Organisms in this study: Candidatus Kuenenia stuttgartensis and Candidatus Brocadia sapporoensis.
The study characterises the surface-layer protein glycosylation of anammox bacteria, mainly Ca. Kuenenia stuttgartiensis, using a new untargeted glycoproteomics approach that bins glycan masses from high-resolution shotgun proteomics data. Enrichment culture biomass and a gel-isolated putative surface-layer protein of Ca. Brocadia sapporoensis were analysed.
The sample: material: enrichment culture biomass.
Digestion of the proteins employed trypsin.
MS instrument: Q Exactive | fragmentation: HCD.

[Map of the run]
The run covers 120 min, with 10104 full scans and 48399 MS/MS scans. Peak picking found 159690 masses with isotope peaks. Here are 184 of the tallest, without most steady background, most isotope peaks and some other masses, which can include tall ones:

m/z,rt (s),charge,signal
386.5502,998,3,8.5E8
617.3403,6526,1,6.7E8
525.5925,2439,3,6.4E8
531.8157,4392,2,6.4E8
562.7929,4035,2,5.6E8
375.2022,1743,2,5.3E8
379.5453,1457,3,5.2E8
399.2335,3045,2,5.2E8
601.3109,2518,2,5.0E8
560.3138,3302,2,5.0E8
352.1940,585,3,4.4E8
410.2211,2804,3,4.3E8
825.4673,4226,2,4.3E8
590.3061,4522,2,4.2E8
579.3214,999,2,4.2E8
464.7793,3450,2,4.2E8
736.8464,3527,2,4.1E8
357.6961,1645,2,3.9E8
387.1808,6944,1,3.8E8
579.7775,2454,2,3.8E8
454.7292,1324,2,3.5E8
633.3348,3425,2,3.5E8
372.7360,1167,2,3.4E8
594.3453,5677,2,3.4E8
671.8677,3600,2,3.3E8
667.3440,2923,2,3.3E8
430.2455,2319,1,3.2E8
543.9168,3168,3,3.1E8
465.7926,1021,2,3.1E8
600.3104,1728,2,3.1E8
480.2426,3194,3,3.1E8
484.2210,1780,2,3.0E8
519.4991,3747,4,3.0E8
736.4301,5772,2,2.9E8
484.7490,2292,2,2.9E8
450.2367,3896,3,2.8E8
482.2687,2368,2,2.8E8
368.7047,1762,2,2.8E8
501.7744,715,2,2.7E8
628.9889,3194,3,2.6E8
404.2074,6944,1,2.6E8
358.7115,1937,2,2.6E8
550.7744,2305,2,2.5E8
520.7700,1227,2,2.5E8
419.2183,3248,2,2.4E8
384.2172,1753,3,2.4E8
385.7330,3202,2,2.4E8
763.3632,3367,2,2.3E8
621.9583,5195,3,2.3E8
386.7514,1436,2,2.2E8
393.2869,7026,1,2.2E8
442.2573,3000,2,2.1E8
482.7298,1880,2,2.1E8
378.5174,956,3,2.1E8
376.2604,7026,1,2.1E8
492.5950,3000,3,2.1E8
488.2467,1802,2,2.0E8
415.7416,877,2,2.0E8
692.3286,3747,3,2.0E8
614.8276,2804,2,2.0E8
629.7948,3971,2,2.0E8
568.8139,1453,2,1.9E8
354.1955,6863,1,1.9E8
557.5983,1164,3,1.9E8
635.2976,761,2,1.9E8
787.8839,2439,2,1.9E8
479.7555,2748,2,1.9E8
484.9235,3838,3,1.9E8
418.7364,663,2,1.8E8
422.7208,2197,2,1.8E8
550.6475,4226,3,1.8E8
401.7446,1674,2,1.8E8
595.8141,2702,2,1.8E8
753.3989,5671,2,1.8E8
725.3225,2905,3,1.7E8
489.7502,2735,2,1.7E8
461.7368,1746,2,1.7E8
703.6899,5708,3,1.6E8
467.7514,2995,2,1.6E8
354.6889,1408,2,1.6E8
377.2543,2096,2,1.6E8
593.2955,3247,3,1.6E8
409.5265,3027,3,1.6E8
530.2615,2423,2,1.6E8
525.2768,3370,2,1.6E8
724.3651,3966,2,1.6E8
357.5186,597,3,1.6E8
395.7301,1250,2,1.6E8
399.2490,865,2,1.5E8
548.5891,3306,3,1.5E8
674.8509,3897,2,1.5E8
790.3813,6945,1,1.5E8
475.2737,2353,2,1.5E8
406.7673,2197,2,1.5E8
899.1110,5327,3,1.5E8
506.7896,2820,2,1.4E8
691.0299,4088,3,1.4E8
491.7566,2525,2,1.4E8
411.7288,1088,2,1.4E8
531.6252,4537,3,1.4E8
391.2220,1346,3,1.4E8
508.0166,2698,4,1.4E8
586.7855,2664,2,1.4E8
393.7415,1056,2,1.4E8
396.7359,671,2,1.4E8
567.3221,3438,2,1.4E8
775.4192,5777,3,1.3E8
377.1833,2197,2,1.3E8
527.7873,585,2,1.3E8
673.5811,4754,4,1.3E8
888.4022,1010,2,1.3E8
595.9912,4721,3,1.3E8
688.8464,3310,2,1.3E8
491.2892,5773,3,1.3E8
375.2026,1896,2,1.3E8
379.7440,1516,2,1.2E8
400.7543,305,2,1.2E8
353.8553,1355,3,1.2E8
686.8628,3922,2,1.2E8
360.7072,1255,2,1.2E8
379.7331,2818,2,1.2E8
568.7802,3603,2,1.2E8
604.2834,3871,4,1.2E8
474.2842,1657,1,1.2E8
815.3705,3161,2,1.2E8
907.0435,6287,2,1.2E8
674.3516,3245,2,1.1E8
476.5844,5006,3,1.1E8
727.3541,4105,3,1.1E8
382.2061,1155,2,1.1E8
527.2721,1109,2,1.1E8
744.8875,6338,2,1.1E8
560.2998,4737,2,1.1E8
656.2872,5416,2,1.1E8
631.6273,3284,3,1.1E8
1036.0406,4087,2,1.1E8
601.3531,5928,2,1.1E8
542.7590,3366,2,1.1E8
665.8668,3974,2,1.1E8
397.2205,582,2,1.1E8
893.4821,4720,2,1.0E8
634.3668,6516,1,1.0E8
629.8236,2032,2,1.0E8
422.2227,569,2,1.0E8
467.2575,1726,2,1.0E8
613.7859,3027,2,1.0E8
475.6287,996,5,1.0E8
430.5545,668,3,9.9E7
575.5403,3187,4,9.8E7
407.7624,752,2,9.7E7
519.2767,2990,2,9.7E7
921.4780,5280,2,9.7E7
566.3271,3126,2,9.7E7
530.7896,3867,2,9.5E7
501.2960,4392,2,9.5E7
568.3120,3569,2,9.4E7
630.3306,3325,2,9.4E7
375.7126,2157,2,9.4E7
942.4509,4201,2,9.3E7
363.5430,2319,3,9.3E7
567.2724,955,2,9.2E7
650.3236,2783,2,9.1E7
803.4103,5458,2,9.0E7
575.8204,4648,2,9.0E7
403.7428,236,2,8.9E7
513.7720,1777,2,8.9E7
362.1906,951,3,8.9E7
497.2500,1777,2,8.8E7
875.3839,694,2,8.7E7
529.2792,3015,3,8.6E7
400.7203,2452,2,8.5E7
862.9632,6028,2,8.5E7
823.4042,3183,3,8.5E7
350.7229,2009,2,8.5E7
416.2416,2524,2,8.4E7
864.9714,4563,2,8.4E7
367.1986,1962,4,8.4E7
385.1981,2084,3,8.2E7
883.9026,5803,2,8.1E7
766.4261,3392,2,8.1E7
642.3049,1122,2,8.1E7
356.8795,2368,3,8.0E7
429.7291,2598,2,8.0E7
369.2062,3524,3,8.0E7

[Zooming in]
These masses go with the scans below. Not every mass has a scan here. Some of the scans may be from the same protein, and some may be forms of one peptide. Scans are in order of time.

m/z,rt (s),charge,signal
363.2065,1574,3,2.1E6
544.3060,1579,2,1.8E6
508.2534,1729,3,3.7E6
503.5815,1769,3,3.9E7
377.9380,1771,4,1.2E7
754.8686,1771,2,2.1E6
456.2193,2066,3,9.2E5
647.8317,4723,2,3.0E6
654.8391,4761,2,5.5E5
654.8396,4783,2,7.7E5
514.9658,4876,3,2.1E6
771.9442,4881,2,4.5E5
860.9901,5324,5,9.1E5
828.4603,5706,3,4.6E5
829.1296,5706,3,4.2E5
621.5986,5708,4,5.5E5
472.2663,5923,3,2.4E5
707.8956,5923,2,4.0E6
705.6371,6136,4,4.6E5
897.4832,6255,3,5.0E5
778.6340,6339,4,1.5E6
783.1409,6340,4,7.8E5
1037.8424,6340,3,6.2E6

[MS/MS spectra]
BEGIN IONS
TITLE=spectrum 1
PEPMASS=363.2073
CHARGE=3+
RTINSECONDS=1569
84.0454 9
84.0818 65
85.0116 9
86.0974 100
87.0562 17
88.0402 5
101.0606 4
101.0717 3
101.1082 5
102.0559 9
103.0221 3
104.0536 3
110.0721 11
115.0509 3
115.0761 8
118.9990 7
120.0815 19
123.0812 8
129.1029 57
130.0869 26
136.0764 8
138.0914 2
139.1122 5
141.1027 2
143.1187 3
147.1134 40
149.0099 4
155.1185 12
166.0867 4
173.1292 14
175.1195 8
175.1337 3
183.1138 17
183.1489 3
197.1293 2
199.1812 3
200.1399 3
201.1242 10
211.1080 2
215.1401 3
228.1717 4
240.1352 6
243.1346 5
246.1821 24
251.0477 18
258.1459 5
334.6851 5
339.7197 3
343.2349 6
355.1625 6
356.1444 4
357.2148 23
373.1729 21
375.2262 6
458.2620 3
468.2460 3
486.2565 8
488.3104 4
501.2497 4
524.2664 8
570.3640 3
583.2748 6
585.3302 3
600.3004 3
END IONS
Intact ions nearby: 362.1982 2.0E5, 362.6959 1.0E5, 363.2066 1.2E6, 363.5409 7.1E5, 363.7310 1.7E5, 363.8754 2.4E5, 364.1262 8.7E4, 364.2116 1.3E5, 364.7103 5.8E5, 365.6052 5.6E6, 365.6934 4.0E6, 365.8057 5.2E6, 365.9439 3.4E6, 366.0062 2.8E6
Top candidate: KEDLNIEVK (prob. 0.99)
Source protein: SHSP domain-containing protein (kuste3991, Q1Q419, Kuenenia stuttgartiensis)
Fragment assignments:
ion	m/z
imm(E-H2O)	84.0454
imm(K-NH3)	84.0818
imm(L/I)	86.0974
imm(N)	87.0562
imm(D)	88.0402
a1	101.1082
imm(E)	102.0559
y1-H2O	129.1029
y1-NH3	130.0869
y1	147.1134
int IE-CO	215.1401
y2-H2O	228.1717
b2-H2O	240.1352
int IE	243.1346
y2	246.1821
b2	258.1459
b3-H2O	355.1625
b3-NH3	356.1444
y3-H2O	357.2148
b3	373.1729
y3	375.2262
a4	458.2620
b4-H2O	468.2460
b4	486.2565
y4	488.3104
b5-NH3	583.2748
y5-NH3	585.3302
b5	600.3004

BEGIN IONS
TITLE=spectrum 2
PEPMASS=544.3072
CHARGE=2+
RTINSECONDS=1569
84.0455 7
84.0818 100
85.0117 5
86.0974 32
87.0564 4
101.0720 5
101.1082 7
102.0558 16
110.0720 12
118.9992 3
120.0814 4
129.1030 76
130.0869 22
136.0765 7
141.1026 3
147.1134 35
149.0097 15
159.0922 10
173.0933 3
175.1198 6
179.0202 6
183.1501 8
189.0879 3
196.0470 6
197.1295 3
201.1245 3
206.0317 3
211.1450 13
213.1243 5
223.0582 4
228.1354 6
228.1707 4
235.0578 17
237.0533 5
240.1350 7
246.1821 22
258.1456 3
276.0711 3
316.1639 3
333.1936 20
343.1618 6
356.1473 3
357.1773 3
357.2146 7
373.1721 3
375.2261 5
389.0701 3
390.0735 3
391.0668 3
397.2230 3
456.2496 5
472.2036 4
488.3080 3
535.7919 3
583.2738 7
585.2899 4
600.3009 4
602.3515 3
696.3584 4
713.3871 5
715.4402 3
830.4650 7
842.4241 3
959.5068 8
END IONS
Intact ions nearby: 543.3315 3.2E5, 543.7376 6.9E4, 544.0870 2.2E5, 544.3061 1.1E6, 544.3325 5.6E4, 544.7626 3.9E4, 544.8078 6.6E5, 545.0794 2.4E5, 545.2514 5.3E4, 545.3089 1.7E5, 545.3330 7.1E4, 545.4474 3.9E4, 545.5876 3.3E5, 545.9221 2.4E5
The same neutral mass as scan 1, at another charge and at about the same time. Shared peaks include scan 1's b2, b3, b5, y1, y2, y3 and y4.
Top candidate: KEDLNIEVK (prob. 0.99)
Source protein: SHSP domain-containing protein (kuste3991, Q1Q419, Kuenenia stuttgartiensis)
Fragment assignments:
ion	m/z
imm(E-H2O)	84.0455
imm(K-NH3)	84.0818
imm(L/I)	86.0974
imm(N)	87.0564
a1	101.1082
imm(E)	102.0558
y1-H2O	129.1030
y1-NH3	130.0869
y1	147.1134
y2-H2O	228.1707
b2-H2O	240.1350
y2	246.1821
b2	258.1456
int DLN	343.1618
b3-NH3	356.1473
int NIE	357.1773
y3-H2O	357.2146
b3	373.1721
y3	375.2261
int DLNI	456.2496
int EDLN	472.2036
y4	488.3080
p-NH3++	535.7919
b5-NH3	583.2738
b5	600.3009
y5	602.3515
b6-NH3	696.3584
b6	713.3871
y6	715.4402
y7	830.4650
b7	842.4241
y8	959.5068

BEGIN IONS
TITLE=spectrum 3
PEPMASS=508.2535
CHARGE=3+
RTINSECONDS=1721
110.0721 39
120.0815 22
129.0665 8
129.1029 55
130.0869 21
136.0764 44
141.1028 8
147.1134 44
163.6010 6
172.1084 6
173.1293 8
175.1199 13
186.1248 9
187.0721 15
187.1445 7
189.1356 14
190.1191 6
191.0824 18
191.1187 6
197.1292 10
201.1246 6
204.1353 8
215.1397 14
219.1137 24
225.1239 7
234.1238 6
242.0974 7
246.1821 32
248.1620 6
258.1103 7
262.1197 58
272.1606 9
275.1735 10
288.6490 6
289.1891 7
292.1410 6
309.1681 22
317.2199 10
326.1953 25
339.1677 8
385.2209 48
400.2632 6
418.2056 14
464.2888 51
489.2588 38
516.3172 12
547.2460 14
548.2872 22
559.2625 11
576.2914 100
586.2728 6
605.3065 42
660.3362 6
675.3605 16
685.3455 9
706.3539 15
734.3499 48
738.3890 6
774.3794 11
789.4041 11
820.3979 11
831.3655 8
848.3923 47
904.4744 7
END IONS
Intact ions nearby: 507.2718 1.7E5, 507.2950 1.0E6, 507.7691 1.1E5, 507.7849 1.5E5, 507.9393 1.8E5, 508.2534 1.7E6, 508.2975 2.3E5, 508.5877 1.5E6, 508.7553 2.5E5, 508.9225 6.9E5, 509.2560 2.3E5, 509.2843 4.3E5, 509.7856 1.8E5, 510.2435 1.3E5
Top candidate: RIDYGENVSYHR[Methyl] (prob. 0.90)
Source protein: SHSP domain-containing protein (kuste3991, Q1Q419, Kuenenia stuttgartiensis)
Fragment assignments:
ion	m/z
imm(H)	110.0721
imm(Y)	136.0764
y2++	163.6010
y1-NH3	172.1084
int GE	187.0721
y1	189.1356
y4++	288.6490
y2-NH3	309.1681
y2	326.1953
b3	385.2209
y3	489.2588
b4	548.2872
y4-NH3	559.2625
y4	576.2914
b5	605.3065
y5	675.3605
a6	706.3539
b6	734.3499
y6	789.4041
a7	820.3979
b7-NH3	831.3655
b7	848.3923

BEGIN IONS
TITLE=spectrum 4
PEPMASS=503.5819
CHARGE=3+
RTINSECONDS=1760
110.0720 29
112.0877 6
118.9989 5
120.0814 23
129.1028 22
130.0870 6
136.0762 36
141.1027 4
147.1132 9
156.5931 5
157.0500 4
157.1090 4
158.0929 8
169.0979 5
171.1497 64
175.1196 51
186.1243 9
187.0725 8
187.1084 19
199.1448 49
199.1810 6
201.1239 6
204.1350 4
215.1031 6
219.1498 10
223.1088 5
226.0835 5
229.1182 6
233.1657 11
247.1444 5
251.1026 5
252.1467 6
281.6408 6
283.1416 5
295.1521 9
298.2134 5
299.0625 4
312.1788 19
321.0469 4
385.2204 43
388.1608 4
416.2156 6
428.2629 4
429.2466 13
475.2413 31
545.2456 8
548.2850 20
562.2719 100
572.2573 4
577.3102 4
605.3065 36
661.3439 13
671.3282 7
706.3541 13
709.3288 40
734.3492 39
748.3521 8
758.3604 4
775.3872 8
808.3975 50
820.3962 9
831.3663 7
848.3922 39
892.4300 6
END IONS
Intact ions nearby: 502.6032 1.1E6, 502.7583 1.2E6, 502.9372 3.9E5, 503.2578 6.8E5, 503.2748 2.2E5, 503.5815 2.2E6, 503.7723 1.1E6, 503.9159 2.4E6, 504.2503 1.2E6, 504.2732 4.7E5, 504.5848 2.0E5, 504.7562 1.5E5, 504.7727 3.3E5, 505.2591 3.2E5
Compared with scan 3, this peptide measures about 14.01 Da lighter. Recurring here: that scan's b3, b4, b5, b6 and b7. Moved by the same mass, divided by the ion's charge: scan 3's y1 to 175.1196, y2 to 312.1788, y2++ to 156.5931, y3 to 475.2413, y4 to 562.2719.
Top candidate: RIDYGENVSYHR (prob. 0.99)
Source protein: SHSP domain-containing protein (kuste3991, Q1Q419, Kuenenia stuttgartiensis)
Fragment assignments:
ion	m/z
imm(H)	110.0720
imm(R-NH3)	112.0877
imm(Y)	136.0762
y2++	156.5931
y1-H2O	157.1090
y1-NH3	158.0929
int VS-H2O	169.0979
y1	175.1196
int GE	187.0725
int VS	187.1084
int ID-CO	201.1239
int SY-CO	223.1088
int ID	229.1182
int SY	251.1026
y4++	281.6408
y2-NH3	295.1521
y2	312.1788
b3	385.2204
int SYH	388.1608
y3	475.2413
y4-NH3	545.2456
b4	548.2850
y4	562.2719
a5	577.3102
b5	605.3065
y5	661.3439
a6	706.3541
b6	734.3492
y6-NH3	758.3604
y6	775.3872
a7	820.3962
b7-NH3	831.3663
b7	848.3922

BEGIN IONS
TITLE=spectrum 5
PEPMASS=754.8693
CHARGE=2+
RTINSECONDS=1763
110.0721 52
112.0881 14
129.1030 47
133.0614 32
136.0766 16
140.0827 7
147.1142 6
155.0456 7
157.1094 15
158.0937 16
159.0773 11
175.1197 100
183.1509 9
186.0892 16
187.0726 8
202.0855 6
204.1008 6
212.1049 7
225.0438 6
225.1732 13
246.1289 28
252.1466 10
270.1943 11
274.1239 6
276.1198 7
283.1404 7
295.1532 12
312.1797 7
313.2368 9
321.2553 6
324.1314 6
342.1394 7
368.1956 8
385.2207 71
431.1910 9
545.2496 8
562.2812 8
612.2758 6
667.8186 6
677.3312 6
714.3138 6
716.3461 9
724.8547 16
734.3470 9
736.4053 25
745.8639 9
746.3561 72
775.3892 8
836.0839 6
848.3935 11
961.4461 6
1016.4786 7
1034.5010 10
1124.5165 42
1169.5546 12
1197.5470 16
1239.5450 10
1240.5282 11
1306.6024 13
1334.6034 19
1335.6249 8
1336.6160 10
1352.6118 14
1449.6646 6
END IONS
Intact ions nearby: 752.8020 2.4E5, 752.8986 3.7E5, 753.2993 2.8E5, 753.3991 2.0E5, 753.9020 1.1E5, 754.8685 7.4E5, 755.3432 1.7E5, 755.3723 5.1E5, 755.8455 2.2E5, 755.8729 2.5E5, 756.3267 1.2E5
Same neutral mass as scan 4, at another charge and at about the same time. The peaks in common include that scan's b3, b6, b7, y1, y2, y4 and y6.
Top candidate: RIDYGENVSYHR (prob. 0.99)
Source protein: SHSP domain-containing protein (kuste3991, Q1Q419, Kuenenia stuttgartiensis)
Fragment assignments:
ion	m/z
imm(H)	110.0721
imm(R-NH3)	112.0881
imm(Y)	136.0766
y1-H2O	157.1094
y1-NH3	158.0937
int GE-CO	159.0773
y1	175.1197
int GE	187.0726
b2	270.1943
y2-NH3	295.1532
y2	312.1797
b3-NH3	368.1956
b3	385.2207
y4-NH3	545.2496
y4	562.2812
b11++	667.8186
b6-H2O	716.3461
b6	734.3470
p-H2O++	745.8639
p-NH3++	746.3561
y6	775.3892
b7	848.3935
y8	961.4461
b9-H2O	1016.4786
b9	1034.5010
y9	1124.5165
b10	1197.5470
y10	1239.5450
b11	1334.6034
y11	1352.6118

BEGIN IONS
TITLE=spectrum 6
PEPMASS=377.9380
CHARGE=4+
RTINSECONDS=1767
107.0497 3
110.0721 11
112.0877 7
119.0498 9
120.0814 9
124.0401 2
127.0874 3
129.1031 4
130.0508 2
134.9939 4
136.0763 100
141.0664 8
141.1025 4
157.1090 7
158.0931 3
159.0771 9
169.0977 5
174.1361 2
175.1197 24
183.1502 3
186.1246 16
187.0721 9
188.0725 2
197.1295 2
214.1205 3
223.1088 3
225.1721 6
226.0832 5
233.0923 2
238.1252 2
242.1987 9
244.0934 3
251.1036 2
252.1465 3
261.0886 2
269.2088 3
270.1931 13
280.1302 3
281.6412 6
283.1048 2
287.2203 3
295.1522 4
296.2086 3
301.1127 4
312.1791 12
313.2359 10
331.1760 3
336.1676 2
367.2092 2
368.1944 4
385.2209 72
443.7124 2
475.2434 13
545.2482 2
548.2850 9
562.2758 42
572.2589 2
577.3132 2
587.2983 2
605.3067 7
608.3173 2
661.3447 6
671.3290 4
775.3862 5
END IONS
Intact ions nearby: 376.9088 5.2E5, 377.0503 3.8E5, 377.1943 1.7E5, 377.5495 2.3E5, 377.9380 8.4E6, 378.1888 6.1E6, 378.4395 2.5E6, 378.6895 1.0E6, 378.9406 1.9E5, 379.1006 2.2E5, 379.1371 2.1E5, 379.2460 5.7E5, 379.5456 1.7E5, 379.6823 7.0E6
The same neutral mass as scan 4, at another charge and at about the same time. The peaks in common include scan 4's b5, y1, y2, y3, y4, y4++, y5 and y6.
Top candidate: RIDYGENVSYHR (prob. 0.99)
Source protein: SHSP domain-containing protein (kuste3991, Q1Q419, Kuenenia stuttgartiensis)
Fragment assignments:
ion	m/z
imm(H)	110.0721
imm(R-NH3)	112.0877
b2-NH3++	127.0874
imm(Y)	136.0763
y1-H2O	157.1090
y1-NH3	158.0931
int GE-CO	159.0771
y1	175.1197
int NV-CO	186.1246
int GE	187.0721
int NV	214.1205
int SY-CO	223.1088
int EN-H2O	226.0832
int SY-H2O	233.0923
y3++	238.1252
a2	242.1987
int EN	244.0934
int SY	251.1036
b2	270.1931
y4++	281.6412
y2-NH3	295.1522
y2	312.1791
y5++	331.1760
b3-H2O	367.2092
b3-NH3	368.1944
b3	385.2209
y7-H2O++	443.7124
y3	475.2434
y4-NH3	545.2482
b4	548.2850
y4	562.2758
a5	577.3132
b5-H2O	587.2983
b5	605.3067
y5	661.3447
y6	775.3862

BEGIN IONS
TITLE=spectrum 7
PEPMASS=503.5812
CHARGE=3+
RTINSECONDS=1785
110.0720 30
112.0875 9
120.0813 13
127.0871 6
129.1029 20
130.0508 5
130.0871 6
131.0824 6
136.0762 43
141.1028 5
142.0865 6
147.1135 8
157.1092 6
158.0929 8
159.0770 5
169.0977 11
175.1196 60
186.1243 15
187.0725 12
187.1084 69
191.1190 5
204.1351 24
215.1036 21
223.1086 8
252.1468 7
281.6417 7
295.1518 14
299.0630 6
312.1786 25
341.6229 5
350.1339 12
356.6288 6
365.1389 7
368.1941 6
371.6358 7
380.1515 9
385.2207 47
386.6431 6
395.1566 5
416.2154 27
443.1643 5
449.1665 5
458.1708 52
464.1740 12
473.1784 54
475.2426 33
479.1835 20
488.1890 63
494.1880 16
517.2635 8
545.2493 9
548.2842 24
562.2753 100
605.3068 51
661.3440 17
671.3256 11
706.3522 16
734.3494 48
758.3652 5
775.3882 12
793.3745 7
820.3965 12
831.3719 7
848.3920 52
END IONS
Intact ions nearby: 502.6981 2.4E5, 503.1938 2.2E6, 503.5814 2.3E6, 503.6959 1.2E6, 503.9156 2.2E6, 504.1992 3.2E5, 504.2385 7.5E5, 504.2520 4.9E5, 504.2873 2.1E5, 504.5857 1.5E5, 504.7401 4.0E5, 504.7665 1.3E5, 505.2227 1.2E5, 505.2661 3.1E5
Same neutral mass as scan 6, in a different charge state and at about the same time. Recurring here: that scan's b5, y1, y2, y3, y4, y4++, y5 and y6.
Top candidate: RIDYGENVSYHR (prob. 0.99)
Source protein: SHSP domain-containing protein (kuste3991, Q1Q419, Kuenenia stuttgartiensis)
Fragment assignments:
ion	m/z
imm(H)	110.0720
imm(R-NH3)	112.0875
b2-NH3++	127.0871
imm(Y)	136.0762
y1-H2O	157.1092
y1-NH3	158.0929
int GE-CO	159.0770
int VS-H2O	169.0977
y1	175.1196
int GE	187.0725
int VS	187.1084
y4++	281.6417
y2-NH3	295.1518
y2	312.1786
int YGE	350.1339
b3-NH3	368.1941
b3	385.2207
y3	475.2426
y4-NH3	545.2493
b4	548.2842
y4	562.2753
b5	605.3068
y5	661.3440
a6	706.3522
b6	734.3494
y6-NH3	758.3652
y6	775.3882
a7	820.3965
b7-NH3	831.3719
b7	848.3920

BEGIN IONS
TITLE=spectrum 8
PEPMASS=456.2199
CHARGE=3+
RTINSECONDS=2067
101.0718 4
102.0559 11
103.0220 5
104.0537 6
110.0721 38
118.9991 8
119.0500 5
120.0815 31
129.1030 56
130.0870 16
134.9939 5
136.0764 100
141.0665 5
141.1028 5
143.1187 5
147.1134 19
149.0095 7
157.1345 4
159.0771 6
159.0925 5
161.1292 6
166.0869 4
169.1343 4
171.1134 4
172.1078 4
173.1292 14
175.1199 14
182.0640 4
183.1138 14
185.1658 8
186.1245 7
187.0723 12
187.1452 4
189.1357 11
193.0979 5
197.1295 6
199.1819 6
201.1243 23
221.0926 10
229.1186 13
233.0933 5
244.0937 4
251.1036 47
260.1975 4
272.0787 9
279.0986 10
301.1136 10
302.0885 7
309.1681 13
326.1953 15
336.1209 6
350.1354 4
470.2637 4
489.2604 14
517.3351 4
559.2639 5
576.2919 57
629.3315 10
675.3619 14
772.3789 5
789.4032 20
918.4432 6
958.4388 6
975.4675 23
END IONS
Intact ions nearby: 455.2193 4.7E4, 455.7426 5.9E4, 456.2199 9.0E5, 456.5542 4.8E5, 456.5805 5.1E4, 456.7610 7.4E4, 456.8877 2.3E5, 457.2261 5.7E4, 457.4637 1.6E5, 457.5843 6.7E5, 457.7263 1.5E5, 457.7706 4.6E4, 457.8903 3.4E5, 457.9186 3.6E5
Against scan 3, this peptide measures about 156.10 Da lighter. Recurring here: that scan's y1, y2, y3, y4, y5 and y6. Moved by the same mass: that scan's b3 to 229.1186 (b2 here).
Top candidate: IDYGENVSYHR[Methyl] (prob. 0.90)
Source protein: SHSP domain-containing protein (kuste3991, Q1Q419, Kuenenia stuttgartiensis)
Fragment assignments:
ion	m/z
imm(E)	102.0559
imm(H)	110.0721
imm(Y)	136.0764
int GE-CO	159.0771
y1-NH3	172.1078
int GE	187.0723
y1	189.1357
int YG-CO	193.0979
a2	201.1243
int YG	221.0926
b2	229.1186
int SY-H2O	233.0933
int EN	244.0937
int SY	251.1036
int DY	279.0986
int GEN	301.1136
y2-NH3	309.1681
y2	326.1953
int DYG	336.1209
int YGE	350.1354
y3	489.2604
y4-NH3	559.2639
y4	576.2919
y5	675.3619
y6-NH3	772.3789
y6	789.4032
y7	918.4432
y8-NH3	958.4388
y8	975.4675

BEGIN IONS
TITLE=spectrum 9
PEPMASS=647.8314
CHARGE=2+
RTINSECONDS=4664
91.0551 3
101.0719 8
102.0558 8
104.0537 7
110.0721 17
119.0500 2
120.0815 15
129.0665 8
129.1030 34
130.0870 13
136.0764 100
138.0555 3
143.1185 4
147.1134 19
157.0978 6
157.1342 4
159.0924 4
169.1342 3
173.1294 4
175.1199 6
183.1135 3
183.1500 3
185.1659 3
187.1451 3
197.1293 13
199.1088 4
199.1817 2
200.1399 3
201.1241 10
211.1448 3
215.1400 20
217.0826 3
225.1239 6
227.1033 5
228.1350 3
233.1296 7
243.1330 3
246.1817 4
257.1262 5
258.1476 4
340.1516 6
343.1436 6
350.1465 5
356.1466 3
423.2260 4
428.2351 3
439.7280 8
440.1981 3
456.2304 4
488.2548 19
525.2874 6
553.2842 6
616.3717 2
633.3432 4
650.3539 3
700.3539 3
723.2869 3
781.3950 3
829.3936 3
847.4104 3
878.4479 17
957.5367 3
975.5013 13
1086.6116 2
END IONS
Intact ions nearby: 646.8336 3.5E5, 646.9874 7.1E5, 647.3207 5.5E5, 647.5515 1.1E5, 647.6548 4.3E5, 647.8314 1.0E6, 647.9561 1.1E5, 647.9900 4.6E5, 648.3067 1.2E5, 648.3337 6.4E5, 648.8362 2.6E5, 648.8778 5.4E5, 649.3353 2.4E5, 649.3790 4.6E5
Top candidate: GVYPPMNIFEK (prob. 0.99)
Source protein: SHSP domain-containing protein (kuste3991, Q1Q419, Kuenenia stuttgartiensis)
Fragment assignments:
ion	m/z
imm(E)	102.0558
imm(M)	104.0537
imm(F)	120.0815
a2	129.1030
y1-NH3	130.0870
imm(Y)	136.0764
y1	147.1134
b2	157.0978
int NI-CO	200.1399
int NI	228.1350
y2-H2O	258.1476
int PMN	343.1436
y3	423.2260
y7++	439.7280
int PPMN	440.1981
int PMNI	456.2304
y8++	488.2548
int PPMNI	553.2842
y5	650.3539
int PPMNIF	700.3539
y6	781.3950
y7	878.4479
y8	975.5013

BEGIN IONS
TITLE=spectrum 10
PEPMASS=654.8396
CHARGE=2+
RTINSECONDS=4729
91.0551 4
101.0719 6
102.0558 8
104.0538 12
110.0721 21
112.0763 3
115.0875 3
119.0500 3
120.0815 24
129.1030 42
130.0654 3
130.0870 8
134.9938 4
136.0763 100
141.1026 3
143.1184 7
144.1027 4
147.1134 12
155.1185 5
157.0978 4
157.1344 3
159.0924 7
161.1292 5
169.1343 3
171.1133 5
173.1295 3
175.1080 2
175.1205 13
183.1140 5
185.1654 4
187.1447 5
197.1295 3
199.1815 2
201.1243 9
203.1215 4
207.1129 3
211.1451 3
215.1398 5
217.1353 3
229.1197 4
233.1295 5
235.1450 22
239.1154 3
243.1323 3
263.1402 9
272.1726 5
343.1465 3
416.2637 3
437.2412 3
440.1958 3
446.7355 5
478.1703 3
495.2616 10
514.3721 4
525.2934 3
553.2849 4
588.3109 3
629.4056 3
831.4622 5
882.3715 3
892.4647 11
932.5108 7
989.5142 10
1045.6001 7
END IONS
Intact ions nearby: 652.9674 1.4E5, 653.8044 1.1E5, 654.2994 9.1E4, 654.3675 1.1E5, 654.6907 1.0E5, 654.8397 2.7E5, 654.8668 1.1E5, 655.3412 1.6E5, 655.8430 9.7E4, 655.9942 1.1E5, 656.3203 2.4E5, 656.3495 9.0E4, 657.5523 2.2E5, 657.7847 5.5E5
Compared with scan 9, this peptide measures about 14.02 Da heavier. The peaks in common include that scan's b2 and y1. Moved by the same mass, divided by the ion's charge: scan 9's y3 to 437.2412, y7 to 892.4647, y7++ to 446.7355, y8 to 989.5142, y8++ to 495.2616.
Top candidate: GVYPPMNIFE[Methyl]K (prob. 0.85)
Source protein: SHSP domain-containing protein (kuste3991, Q1Q419, Kuenenia stuttgartiensis)
Fragment assignments:
ion	m/z
imm(M)	104.0538
imm(F)	120.0815
a2	129.1030
y1-NH3	130.0870
imm(Y)	136.0763
y1	147.1134
b2	157.0978
int VY-CO	235.1450
int VY	263.1402
int PMN	343.1465
y3	437.2412
int PPMN	440.1958
y7++	446.7355
y8++	495.2616
int PPMNI	553.2849
y7	892.4647
y8	989.5142

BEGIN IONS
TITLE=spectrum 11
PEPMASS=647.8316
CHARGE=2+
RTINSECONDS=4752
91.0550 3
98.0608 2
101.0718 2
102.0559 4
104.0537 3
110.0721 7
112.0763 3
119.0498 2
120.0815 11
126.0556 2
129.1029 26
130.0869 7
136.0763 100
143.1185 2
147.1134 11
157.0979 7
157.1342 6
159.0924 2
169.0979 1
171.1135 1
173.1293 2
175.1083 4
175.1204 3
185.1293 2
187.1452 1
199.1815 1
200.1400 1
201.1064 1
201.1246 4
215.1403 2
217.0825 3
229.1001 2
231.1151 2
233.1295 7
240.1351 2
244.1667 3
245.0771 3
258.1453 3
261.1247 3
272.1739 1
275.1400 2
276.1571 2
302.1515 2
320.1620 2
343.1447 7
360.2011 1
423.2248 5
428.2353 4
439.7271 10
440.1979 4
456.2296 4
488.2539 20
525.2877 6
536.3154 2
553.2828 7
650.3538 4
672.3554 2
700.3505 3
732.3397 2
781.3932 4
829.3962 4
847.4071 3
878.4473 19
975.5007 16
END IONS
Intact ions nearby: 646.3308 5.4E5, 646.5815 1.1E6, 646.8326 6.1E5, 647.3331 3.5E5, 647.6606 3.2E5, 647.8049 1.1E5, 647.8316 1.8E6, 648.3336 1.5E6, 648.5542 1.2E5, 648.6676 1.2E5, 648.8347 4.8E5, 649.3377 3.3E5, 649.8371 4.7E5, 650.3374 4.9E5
The same precursor as scan 9. Recurring here: scan 9's y1, y3, y5, y6, y7, y7++, y8 and y8++.
Top candidate: GVYPPMNIFEK (prob. 0.99)
Source protein: SHSP domain-containing protein (kuste3991, Q1Q419, Kuenenia stuttgartiensis)
Fragment assignments:
ion	m/z
imm(E)	102.0559
imm(M)	104.0537
imm(F)	120.0815
a2	129.1029
y1-NH3	130.0869
imm(Y)	136.0763
y1	147.1134
b2	157.0979
int PM-CO	201.1064
int PM	229.1001
int YP-CO	233.1295
y2-H2O	258.1453
int YP	261.1247
y2	276.1571
b3-H2O	302.1515
b3	320.1620
int PMN	343.1447
y3	423.2248
y7++	439.7271
int PPMN	440.1979
int PMNI	456.2296
y8++	488.2539
y4	536.3154
int PPMNI	553.2828
y5	650.3538
int PPMNIF	700.3505
int PMNIFE	732.3397
y6	781.3932
y7	878.4473
y8	975.5007

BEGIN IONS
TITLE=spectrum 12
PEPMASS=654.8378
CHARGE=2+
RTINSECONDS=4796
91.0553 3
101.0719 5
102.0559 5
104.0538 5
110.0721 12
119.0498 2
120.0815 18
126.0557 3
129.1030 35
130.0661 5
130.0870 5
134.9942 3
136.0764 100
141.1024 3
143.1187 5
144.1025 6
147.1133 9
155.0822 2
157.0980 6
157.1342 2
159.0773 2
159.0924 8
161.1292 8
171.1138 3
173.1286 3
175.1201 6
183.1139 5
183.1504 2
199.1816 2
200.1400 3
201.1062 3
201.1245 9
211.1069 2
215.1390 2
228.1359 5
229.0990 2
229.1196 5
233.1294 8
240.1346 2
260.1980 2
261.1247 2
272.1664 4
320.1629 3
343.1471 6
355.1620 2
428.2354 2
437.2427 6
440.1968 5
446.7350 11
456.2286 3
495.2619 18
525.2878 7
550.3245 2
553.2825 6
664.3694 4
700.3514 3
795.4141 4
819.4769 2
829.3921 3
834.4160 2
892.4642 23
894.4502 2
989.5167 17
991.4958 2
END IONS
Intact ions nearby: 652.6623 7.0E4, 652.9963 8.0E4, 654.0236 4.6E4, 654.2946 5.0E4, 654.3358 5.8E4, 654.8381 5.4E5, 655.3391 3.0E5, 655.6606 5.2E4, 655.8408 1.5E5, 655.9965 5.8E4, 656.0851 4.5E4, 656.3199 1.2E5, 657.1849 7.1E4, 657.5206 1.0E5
The same precursor as scan 10. The peaks in common include scan 10's b2, y1, y3, y7, y7++, y8 and y8++.
Top candidate: GVYPPMNIFE[Methyl]K (prob. 0.85)
Source protein: SHSP domain-containing protein (kuste3991, Q1Q419, Kuenenia stuttgartiensis)
Fragment assignments:
ion	m/z
imm(M)	104.0538
imm(F)	120.0815
a2	129.1030
y1-NH3	130.0870
imm(Y)	136.0764
y1	147.1133
b2	157.0980
int NI-CO	200.1400
int NI	228.1359
int YP-CO	233.1294
int YP	261.1247
b3	320.1629
int PMN	343.1471
y3	437.2427
int PPMN	440.1968
y7++	446.7350
int PMNI	456.2286
y8++	495.2619
y4	550.3245
int PPMNI	553.2825
y5	664.3694
int PPMNIF	700.3514
y6	795.4141
y7	892.4642
y8	989.5167

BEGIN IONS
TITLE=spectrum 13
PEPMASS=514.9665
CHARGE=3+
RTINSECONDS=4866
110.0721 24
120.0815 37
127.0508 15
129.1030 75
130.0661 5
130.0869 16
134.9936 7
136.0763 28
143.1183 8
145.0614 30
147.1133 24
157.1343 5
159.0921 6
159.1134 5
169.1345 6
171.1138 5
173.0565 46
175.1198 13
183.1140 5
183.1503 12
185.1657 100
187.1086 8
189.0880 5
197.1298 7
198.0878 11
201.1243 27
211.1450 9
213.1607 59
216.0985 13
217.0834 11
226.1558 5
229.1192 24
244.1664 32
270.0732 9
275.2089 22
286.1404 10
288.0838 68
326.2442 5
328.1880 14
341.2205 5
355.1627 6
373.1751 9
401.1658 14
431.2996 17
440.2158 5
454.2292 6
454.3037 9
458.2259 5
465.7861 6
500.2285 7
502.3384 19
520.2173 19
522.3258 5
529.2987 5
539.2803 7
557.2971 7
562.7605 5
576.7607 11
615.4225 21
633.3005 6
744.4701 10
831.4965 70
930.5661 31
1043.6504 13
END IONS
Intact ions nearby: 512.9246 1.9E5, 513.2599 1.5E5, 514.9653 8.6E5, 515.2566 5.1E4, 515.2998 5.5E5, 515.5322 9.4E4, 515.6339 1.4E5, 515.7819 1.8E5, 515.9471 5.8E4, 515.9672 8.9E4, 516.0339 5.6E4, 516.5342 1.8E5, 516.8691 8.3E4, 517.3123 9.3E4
Top candidate: DGDLVLVSELAGVKK (prob. 0.99)
Source protein: SHSP domain-containing protein (kuste3991, Q1Q419, Kuenenia stuttgartiensis)
Fragment assignments:
ion	m/z
y1-H2O	129.1030
y1-NH3	130.0869
a2	145.0614
y1	147.1133
b2	173.0565
b3-H2O	270.0732
y2	275.2089
int GDL	286.1404
b3	288.0838
int LVL	326.2442
int DLV	328.1880
int LAGV	341.2205
a4	373.1751
b4	401.1658
y4	431.2996
y9++	465.7861
y5	502.3384
y10++	522.3258
y6	615.4225
y7	744.4701
y8	831.4965
y9	930.5661
y10	1043.6504

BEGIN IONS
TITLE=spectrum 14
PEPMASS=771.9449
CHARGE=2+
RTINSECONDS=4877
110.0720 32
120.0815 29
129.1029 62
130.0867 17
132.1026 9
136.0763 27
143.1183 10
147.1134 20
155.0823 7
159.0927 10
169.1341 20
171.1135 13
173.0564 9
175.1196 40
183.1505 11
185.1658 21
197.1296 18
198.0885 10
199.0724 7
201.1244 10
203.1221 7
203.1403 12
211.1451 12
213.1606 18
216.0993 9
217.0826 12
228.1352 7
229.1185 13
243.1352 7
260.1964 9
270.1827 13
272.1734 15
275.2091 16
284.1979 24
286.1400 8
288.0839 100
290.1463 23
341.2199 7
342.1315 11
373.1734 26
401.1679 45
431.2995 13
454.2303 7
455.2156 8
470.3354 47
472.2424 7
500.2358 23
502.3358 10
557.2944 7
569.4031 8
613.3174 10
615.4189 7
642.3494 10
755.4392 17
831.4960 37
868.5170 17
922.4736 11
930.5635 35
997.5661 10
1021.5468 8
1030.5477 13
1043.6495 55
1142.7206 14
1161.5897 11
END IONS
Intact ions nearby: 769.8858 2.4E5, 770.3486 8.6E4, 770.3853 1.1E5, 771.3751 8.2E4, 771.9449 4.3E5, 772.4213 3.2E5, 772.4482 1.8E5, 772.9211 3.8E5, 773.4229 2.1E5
Same neutral mass as scan 13, at another charge and at about the same time. Shared peaks include that scan's y1, y2, y4, y5, y6, y8, y9 and y10.
Top candidate: DGDLVLVSELAGVKK (prob. 0.99)
Source protein: SHSP domain-containing protein (kuste3991, Q1Q419, Kuenenia stuttgartiensis)
Fragment assignments:
ion	m/z
y1-H2O	129.1029
y1-NH3	130.0867
y1	147.1134
b2	173.0564
int AGV	228.1352
y2	275.2091
int GDL	286.1400
b3	288.0839
int LAGV	341.2199
a4	373.1734
b4	401.1679
y4	431.2995
a5	472.2424
b5	500.2358
y5	502.3358
b6	613.3174
y6	615.4189
y8	831.4960
y9	930.5635
y10	1043.6495
y11	1142.7206

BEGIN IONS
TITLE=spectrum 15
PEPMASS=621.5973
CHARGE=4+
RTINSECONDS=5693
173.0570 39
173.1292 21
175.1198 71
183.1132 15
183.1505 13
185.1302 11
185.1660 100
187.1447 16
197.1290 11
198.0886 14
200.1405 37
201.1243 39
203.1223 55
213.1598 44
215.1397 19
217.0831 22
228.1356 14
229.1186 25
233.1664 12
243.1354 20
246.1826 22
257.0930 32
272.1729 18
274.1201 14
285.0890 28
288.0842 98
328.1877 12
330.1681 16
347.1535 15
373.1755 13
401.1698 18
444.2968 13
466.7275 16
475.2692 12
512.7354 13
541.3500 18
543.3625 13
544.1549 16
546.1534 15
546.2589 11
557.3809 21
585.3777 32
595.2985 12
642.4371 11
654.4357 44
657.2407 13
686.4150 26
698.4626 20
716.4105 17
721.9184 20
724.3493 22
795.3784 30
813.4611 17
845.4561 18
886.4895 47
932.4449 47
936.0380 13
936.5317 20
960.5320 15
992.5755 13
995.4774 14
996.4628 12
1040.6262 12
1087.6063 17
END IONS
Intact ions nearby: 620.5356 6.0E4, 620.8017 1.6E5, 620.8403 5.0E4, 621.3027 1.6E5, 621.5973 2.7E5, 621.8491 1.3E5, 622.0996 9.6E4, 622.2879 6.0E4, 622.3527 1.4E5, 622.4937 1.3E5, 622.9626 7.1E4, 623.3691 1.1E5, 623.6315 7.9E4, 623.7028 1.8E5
Against scan 13, this peptide measures about 940.48 Da heavier. The peaks in common include that scan's b2, b3 and b4. Moved by the same mass, divided by the ion's charge: scan 13's y1 to 1087.6063 (y9 here), y9++ to 936.0380 (y17++ here), y10++ to 992.5755 (y18++ here).
Top candidate: DGDLVLVSELAGVKKEDLNIEVK (prob. 0.90)
Source protein: SHSP domain-containing protein (kuste3991, Q1Q419, Kuenenia stuttgartiensis)
Fragment assignments:
ion	m/z
b2	173.0570
y2	246.1826
b3	288.0842
a4	373.1755
b4	401.1698
y13++	721.9184
y17++	936.0380
y17++ isotope	936.5317
y18++	992.5755
y9	1087.6063

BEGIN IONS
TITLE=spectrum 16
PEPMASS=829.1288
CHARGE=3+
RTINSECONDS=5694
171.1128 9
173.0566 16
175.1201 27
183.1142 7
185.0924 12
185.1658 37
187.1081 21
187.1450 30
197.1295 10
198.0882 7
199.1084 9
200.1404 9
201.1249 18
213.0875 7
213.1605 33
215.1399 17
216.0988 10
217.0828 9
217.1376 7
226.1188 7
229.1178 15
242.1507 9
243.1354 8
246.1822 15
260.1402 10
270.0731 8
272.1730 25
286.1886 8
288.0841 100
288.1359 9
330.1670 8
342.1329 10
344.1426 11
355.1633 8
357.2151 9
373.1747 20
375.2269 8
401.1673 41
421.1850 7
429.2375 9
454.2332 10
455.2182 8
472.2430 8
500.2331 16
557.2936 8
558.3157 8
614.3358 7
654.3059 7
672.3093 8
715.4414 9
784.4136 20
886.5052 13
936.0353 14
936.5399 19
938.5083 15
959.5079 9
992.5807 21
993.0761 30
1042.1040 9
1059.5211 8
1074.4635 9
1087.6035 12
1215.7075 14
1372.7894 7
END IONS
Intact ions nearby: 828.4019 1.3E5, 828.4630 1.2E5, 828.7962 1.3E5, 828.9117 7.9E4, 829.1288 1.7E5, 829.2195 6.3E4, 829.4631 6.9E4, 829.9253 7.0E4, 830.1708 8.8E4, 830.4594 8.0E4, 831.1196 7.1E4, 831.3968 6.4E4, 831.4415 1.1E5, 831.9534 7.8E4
Top candidate: DGDLVLVSELAGVKKEDLNIEVK as its M+2 isotope (prob. 0.99)
Source protein: SHSP domain-containing protein (kuste3991, Q1Q419, Kuenenia stuttgartiensis)
Fragment assignments:
ion	m/z
b2	173.0566
int LAG	242.1507
y2	246.1822
b3-H2O	270.0731
b3	288.0841
int SEL	330.1670
y3-H2O	357.2151
a4	373.1747
y3	375.2269
b4	401.1673
int LVSE	429.2375
a5	472.2430
b5	500.2331
y6	715.4414
y16++	886.5052
y17++	936.0353
y17++ isotope	936.5399
y8	959.5079
y18++	992.5807
y18++ isotope	993.0761
y19++	1042.1040
y9	1087.6035
y10	1215.7075

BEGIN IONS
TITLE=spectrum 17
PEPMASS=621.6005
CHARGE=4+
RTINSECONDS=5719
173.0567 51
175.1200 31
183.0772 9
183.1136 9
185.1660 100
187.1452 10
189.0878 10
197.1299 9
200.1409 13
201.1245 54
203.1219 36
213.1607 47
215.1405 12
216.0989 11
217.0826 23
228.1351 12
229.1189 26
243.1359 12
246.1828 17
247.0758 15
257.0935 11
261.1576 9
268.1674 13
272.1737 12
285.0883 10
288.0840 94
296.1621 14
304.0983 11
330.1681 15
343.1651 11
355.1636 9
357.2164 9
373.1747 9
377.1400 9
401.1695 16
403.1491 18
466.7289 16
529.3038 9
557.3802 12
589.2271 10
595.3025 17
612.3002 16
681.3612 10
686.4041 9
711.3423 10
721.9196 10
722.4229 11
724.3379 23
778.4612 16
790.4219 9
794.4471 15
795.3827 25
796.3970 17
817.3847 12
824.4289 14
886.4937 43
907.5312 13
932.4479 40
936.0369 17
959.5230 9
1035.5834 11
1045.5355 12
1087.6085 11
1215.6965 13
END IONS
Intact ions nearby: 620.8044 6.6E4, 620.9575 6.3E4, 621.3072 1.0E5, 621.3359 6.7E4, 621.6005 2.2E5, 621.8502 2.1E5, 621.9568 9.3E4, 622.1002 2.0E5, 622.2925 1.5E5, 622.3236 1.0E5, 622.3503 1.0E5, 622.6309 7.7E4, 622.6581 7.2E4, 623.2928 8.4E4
The same precursor as scan 15 and at about the same time. Shared peaks include that scan's b2, b3, b4, y2, y9, y13++ and y17++.
Top candidate: DGDLVLVSELAGVKKEDLNIEVK (prob. 0.99)
Source protein: SHSP domain-containing protein (kuste3991, Q1Q419, Kuenenia stuttgartiensis)
Fragment assignments:
ion	m/z
b2	173.0567
int AGV	228.1351
y2	246.1828
b3	288.0840
int SEL	330.1681
int DLN	343.1651
y3-H2O	357.2164
a4	373.1747
b4	401.1695
y12++	686.4041
y13++	721.9196
y13++ isotope	722.4229
y14++	778.4612
y16++	886.4937
y17++	936.0369
y9	1087.6085
y10	1215.6965
Likely interfering peptide: VMWDTDAIHAEAFAMR (3+), giving y1 175.1200, y5 595.3025, y7 795.3827, y8 932.4479, y9 1045.5355

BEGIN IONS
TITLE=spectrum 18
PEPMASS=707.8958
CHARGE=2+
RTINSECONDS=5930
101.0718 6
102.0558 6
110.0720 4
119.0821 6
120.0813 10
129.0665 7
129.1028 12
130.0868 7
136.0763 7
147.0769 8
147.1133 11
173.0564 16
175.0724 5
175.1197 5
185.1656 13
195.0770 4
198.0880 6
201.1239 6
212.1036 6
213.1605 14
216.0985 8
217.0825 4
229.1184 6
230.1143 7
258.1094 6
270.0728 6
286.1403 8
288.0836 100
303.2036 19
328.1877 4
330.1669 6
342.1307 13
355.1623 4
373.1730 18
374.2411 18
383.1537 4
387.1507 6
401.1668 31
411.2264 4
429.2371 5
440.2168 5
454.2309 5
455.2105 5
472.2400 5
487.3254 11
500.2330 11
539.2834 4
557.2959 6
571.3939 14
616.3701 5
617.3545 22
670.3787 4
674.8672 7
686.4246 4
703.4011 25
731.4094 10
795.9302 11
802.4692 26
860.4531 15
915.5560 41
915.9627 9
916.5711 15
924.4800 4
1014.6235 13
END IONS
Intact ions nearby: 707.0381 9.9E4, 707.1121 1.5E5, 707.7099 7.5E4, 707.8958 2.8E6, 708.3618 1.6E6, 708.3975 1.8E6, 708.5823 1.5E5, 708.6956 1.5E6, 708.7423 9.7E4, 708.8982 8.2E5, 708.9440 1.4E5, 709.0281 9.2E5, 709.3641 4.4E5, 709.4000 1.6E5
Relative to scan 14, this peptide measures about 128.10 Da lighter. Recurring here: scan 14's b2, b3, b4, b5 and y1. Shifted by that mass: scan 14's y4 to 303.2036 (y3 here), y5 to 374.2411 (y4 here), y6 to 487.3254 (y5 here), y8 to 703.4011 (y7 here), y9 to 802.4692 (y8 here).
Top candidate: DGDLVLVSELAGVK (prob. 0.99)
Source protein: SHSP domain-containing protein (kuste3991, Q1Q419, Kuenenia stuttgartiensis)
Fragment assignments:
ion	m/z
int AG-CO	101.0718
imm(E)	102.0558
int AG	129.0665
y1-H2O	129.1028
y1-NH3	130.0868
y1	147.1133
b2	173.0564
int LV-CO	185.1656
int DL-CO	201.1239
int LV	213.1605
int SE	217.0825
int DL	229.1184
b3-H2O	270.0728
int GDL	286.1403
b3	288.0836
y3	303.2036
int DLV	328.1877
int SEL	330.1669
a4	373.1730
y4	374.2411
b4-H2O	383.1537
b4	401.1668
int LVSE	429.2371
a5	472.2400
y5	487.3254
b5	500.2330
y6	616.3701
y7	703.4011
y8	802.4692
y9	915.5560
y10	1014.6235

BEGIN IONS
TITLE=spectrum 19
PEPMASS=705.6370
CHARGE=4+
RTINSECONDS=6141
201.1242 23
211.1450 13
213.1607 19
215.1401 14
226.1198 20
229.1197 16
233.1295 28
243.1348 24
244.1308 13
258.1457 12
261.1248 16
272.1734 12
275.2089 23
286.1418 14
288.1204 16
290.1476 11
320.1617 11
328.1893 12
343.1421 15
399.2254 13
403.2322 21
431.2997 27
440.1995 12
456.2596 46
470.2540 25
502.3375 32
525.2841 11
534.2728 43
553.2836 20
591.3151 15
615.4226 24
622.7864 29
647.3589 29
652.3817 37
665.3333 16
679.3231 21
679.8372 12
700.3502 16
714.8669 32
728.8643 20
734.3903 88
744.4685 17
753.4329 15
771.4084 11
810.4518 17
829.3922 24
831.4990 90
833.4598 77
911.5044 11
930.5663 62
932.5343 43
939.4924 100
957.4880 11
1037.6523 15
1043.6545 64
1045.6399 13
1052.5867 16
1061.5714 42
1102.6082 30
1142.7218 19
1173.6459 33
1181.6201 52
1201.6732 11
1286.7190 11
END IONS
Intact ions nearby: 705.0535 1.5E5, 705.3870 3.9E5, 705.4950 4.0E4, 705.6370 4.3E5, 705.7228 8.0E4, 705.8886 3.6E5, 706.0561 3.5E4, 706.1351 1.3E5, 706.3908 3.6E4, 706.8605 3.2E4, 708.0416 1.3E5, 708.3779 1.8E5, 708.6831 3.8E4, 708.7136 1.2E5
Top candidate: GVYPPMNIFEKDGDLVLVSELAGVKK as its M+1 isotope (prob. 0.90)
Source protein: SHSP domain-containing protein (kuste3991, Q1Q419, Kuenenia stuttgartiensis)
Fragment assignments:
ion	m/z
y2	275.2089
int GDL	286.1418
b3	320.1617
int DLV	328.1893
y4	431.2997
int PPMN	440.1995
y5	502.3375
int PPMNI	553.2836
y6	615.4226
int PPMNIF	700.3502
y7	744.4685
y8	831.4990
y9	930.5663
y10	1043.6545
y11	1142.7218

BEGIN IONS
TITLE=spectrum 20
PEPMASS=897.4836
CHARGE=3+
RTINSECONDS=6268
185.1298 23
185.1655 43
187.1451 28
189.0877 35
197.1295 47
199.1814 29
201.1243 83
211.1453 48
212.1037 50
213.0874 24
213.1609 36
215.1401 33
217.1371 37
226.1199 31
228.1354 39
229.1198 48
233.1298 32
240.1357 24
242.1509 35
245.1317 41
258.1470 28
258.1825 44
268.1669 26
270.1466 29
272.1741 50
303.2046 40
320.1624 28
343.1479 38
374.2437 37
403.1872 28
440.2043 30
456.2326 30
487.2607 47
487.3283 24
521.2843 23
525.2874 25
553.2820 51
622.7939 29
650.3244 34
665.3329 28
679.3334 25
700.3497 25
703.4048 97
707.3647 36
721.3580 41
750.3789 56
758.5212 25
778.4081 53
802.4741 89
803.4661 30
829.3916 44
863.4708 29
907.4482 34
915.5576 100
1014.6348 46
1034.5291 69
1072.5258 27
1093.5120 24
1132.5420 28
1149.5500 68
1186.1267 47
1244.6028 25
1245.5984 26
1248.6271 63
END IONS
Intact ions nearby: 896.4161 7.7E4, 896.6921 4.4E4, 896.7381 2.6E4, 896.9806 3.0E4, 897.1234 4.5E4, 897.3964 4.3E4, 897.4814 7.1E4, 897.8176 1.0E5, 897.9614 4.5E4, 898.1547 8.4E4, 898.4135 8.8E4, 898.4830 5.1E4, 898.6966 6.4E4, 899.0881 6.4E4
Against scan 18, this peptide measures about 1275.65 Da heavier. The peaks in common include that scan's y3, y4, y5, y7, y8, y9 and y10.
Top candidate: GVYPPMNIFEKDGDLVLVSELAGVK (prob. 0.90)
Source protein: SHSP domain-containing protein (kuste3991, Q1Q419, Kuenenia stuttgartiensis)
Fragment assignments:
ion	m/z
y3	303.2046
b3	320.1624
y4	374.2437
y5	487.3283
y7	703.4048
y8	802.4741
y9	915.5576
y10	1014.6348

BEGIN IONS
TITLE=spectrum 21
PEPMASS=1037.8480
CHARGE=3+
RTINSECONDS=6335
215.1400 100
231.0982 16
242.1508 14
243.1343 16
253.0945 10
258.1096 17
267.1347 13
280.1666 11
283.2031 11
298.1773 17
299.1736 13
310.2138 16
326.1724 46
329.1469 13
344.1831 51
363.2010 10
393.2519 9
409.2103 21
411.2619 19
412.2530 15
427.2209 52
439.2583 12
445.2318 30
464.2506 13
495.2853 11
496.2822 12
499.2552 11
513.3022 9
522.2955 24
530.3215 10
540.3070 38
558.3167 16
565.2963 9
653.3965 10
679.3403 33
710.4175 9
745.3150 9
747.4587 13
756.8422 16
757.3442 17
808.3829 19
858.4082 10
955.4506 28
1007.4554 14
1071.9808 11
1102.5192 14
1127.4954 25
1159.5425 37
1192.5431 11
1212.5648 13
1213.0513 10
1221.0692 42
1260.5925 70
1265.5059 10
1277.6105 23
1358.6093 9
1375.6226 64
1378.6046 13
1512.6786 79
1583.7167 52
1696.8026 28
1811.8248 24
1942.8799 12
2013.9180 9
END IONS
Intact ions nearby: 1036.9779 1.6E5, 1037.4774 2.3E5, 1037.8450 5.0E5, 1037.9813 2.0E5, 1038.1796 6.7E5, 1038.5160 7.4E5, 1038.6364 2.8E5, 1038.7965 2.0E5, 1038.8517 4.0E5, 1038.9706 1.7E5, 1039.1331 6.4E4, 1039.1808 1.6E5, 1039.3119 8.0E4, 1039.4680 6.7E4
Top candidate: TLETLLGLQEAMDLAHDTGFFENTTTSR (prob. 0.90)
Source protein: SHSP domain-containing protein (kuste3991, Q1Q419, Kuenenia stuttgartiensis)
Fragment assignments:
ion	m/z
b2	215.1400
int ET	231.0982
int LQ	242.1508
int LE	243.1343
int HD	253.0945
int QE	258.1096
int GLQ	299.1736
b3-H2O	326.1724
int QEA	329.1469
b3	344.1831
y3	363.2010
b4-H2O	427.2209
b4	445.2318
y4	464.2506
a5	530.3215
b5-H2O	540.3070
b5	558.3167
y5	565.2963
b6-H2O	653.3965
y6	679.3403
b7-H2O	710.4175
y13++	756.8422
y13++ isotope	757.3442
y7	808.3829
y8	955.4506
y18++	1007.4554
y19++	1071.9808
y9	1102.5192
y20-NH3++	1127.4954
y10	1159.5425
y21++	1192.5431
y22++	1221.0692
y11	1260.5925
y23++	1277.6105
y12	1375.6226
y13	1512.6786
y14	1583.7167
y15	1696.8026
y16	1811.8248
y17	1942.8799
y18	2013.9180

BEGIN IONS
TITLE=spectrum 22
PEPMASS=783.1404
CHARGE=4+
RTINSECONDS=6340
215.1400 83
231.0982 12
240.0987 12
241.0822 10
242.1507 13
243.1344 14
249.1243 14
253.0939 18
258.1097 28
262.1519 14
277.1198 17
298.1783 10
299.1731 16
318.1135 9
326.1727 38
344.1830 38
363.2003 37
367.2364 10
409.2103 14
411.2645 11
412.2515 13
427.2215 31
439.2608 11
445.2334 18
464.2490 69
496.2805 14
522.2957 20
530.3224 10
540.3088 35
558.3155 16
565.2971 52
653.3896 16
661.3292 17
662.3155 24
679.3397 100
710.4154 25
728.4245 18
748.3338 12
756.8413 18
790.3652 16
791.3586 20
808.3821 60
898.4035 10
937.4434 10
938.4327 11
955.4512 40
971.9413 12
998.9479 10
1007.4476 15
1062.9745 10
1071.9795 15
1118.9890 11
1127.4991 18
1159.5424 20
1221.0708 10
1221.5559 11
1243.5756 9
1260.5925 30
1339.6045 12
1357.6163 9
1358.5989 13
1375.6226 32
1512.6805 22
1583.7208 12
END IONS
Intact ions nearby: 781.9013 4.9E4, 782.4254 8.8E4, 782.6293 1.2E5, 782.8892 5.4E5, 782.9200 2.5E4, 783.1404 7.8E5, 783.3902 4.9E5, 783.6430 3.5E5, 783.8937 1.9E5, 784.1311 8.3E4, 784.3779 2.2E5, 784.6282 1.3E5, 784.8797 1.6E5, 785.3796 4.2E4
Top candidate: TLETLLGLQEAM[Oxidation]DLAHDTGFFENTTTSR as its M+2 isotope (prob. 0.90)
Source protein: SHSP domain-containing protein (kuste3991, Q1Q419, Kuenenia stuttgartiensis)
Fragment assignments:
ion	m/z
b2	215.1400
int ET	231.0982
int QE-H2O	240.0987
int LQ	242.1507
int LE	243.1344
int FE-CO	249.1243
int HD	253.0939
int QE	258.1097
y2	262.1519
int FE	277.1198
int GLQ	299.1731
b3-H2O	326.1727
b3	344.1830
y3	363.2003
b4-H2O	427.2215
b4	445.2334
y4	464.2490
a5	530.3224
b5-H2O	540.3088
b5	558.3155
y5	565.2971
b6-H2O	653.3896
y6-H2O	661.3292
y6-NH3	662.3155
y6	679.3397
b7-H2O	710.4154
b7	728.4245
y13-NH3++	748.3338
y13++	756.8413
y7-H2O	790.3652
y7-NH3	791.3586
y7	808.3821
y8-H2O	937.4434
y8-NH3	938.4327
y8	955.4512
y10	1159.5424
y11-NH3	1243.5756
y11	1260.5925
y12-H2O	1357.6163
y12-NH3	1358.5989
y12	1375.6226
y13	1512.6805
y14	1583.7208

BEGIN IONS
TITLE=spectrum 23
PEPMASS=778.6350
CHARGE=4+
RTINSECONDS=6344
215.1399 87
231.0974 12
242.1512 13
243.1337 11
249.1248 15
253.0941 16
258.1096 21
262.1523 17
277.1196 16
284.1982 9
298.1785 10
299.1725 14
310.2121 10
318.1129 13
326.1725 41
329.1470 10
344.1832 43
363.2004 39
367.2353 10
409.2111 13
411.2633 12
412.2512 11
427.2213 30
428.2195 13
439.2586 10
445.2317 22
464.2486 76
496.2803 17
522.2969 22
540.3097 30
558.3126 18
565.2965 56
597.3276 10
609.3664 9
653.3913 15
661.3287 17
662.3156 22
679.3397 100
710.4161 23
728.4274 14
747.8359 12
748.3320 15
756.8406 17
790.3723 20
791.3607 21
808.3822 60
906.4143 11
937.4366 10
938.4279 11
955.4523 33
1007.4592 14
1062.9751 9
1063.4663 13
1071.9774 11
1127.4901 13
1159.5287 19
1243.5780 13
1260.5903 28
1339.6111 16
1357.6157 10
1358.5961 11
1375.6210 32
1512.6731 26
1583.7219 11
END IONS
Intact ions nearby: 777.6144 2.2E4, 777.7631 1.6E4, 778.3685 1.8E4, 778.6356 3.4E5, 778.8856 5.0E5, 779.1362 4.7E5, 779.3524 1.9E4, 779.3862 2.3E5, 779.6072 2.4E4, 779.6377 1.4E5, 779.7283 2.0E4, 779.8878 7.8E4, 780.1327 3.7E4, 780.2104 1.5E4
Same neutral mass as scan 21, in a different charge state and at about the same time. Recurring here: that scan's y8, y11, y12, y13, y13++, y14, y18++ and y19++.
Top candidate: TLETLLGLQEAMDLAHDTGFFENTTTSR (prob. 0.99)
Source protein: SHSP domain-containing protein (kuste3991, Q1Q419, Kuenenia stuttgartiensis)
Fragment assignments:
ion	m/z
b2	215.1399
int ET	231.0974
int LQ	242.1512
int LE	243.1337
int FE-CO	249.1248
int HD	253.0941
int QE	258.1096
y2	262.1523
int FE	277.1196
int LLG	284.1982
int GLQ	299.1725
int AMD	318.1129
b3-H2O	326.1725
int QEA	329.1470
b3	344.1832
y3	363.2004
b4-H2O	427.2213
b4	445.2317
y4	464.2486
b5-H2O	540.3097
b5	558.3126
y5	565.2965
b6-H2O	653.3913
y6-H2O	661.3287
y6-NH3	662.3156
y6	679.3397
b7-H2O	710.4161
b7	728.4274
y13-H2O++	747.8359
y13-NH3++	748.3320
y13++	756.8406
y7-H2O	790.3723
y7-NH3	791.3607
y7	808.3822
y16++	906.4143
y8-H2O	937.4366
y8-NH3	938.4279
y8	955.4523
y18++	1007.4592
y19-H2O++	1062.9751
y19-NH3++	1063.4663
y19++	1071.9774
y20-NH3++	1127.4901
y11	1260.5903
y12-H2O	1357.6157
y12-NH3	1358.5961
y12	1375.6210
y13	1512.6731
y14	1583.7219

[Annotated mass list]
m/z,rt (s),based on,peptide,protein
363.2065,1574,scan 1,KEDLNIEVK,SHSP domain-containing protein (Q1Q419)
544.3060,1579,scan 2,KEDLNIEVK,SHSP domain-containing protein (Q1Q419)
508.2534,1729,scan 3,RIDYGENVSYHR[Methyl],SHSP domain-containing protein (Q1Q419)
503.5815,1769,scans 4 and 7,RIDYGENVSYHR,SHSP domain-containing protein (Q1Q419)
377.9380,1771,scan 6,RIDYGENVSYHR,SHSP domain-containing protein (Q1Q419)
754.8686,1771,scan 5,RIDYGENVSYHR,SHSP domain-containing protein (Q1Q419)
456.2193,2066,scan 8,IDYGENVSYHR[Methyl],SHSP domain-containing protein (Q1Q419)
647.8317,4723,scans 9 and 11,GVYPPMNIFEK,SHSP domain-containing protein (Q1Q419)
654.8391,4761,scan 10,GVYPPMNIFE[Methyl]K,SHSP domain-containing protein (Q1Q419)
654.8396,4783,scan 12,GVYPPMNIFE[Methyl]K,SHSP domain-containing protein (Q1Q419)
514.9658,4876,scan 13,DGDLVLVSELAGVKK,SHSP domain-containing protein (Q1Q419)
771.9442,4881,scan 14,DGDLVLVSELAGVKK,SHSP domain-containing protein (Q1Q419)
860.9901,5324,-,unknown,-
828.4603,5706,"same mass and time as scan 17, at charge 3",DGDLVLVSELAGVKKEDLNIEVK,SHSP domain-containing protein (Q1Q419)
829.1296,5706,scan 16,DGDLVLVSELAGVKKEDLNIEVK as its M+2 isotope,SHSP domain-containing protein (Q1Q419)
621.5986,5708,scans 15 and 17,DGDLVLVSELAGVKKEDLNIEVK,SHSP domain-containing protein (Q1Q419)
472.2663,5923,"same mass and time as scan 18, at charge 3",DGDLVLVSELAGVK,SHSP domain-containing protein (Q1Q419)
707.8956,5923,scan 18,DGDLVLVSELAGVK,SHSP domain-containing protein (Q1Q419)
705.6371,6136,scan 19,GVYPPMNIFEKDGDLVLVSELAGVKK as its M+1 isotope,SHSP domain-containing protein (Q1Q419)
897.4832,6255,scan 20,GVYPPMNIFEKDGDLVLVSELAGVK,SHSP domain-containing protein (Q1Q419)
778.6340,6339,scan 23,TLETLLGLQEAMDLAHDTGFFENTTTSR,SHSP domain-containing protein (Q1Q419)
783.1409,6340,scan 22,TLETLLGLQEAM[Oxidation]DLAHDTGFFENTTTSR as its M+2 isotope,SHSP domain-containing protein (Q1Q419)
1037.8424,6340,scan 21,TLETLLGLQEAMDLAHDTGFFENTTTSR,SHSP domain-containing protein (Q1Q419)

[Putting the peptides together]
- Scans 1, 2, 3, 4, 5, 6, 7, 8, 9, 10, 11, 12, 13, 14, 15, 16, 17, 18, 19, 20, 21, 22 and 23: 10 peptides of SHSP domain-containing protein (kuste3991, Q1Q419, Kuenenia stuttgartiensis). These scans cover residues 7-68 and 79-90 of its 140 residues.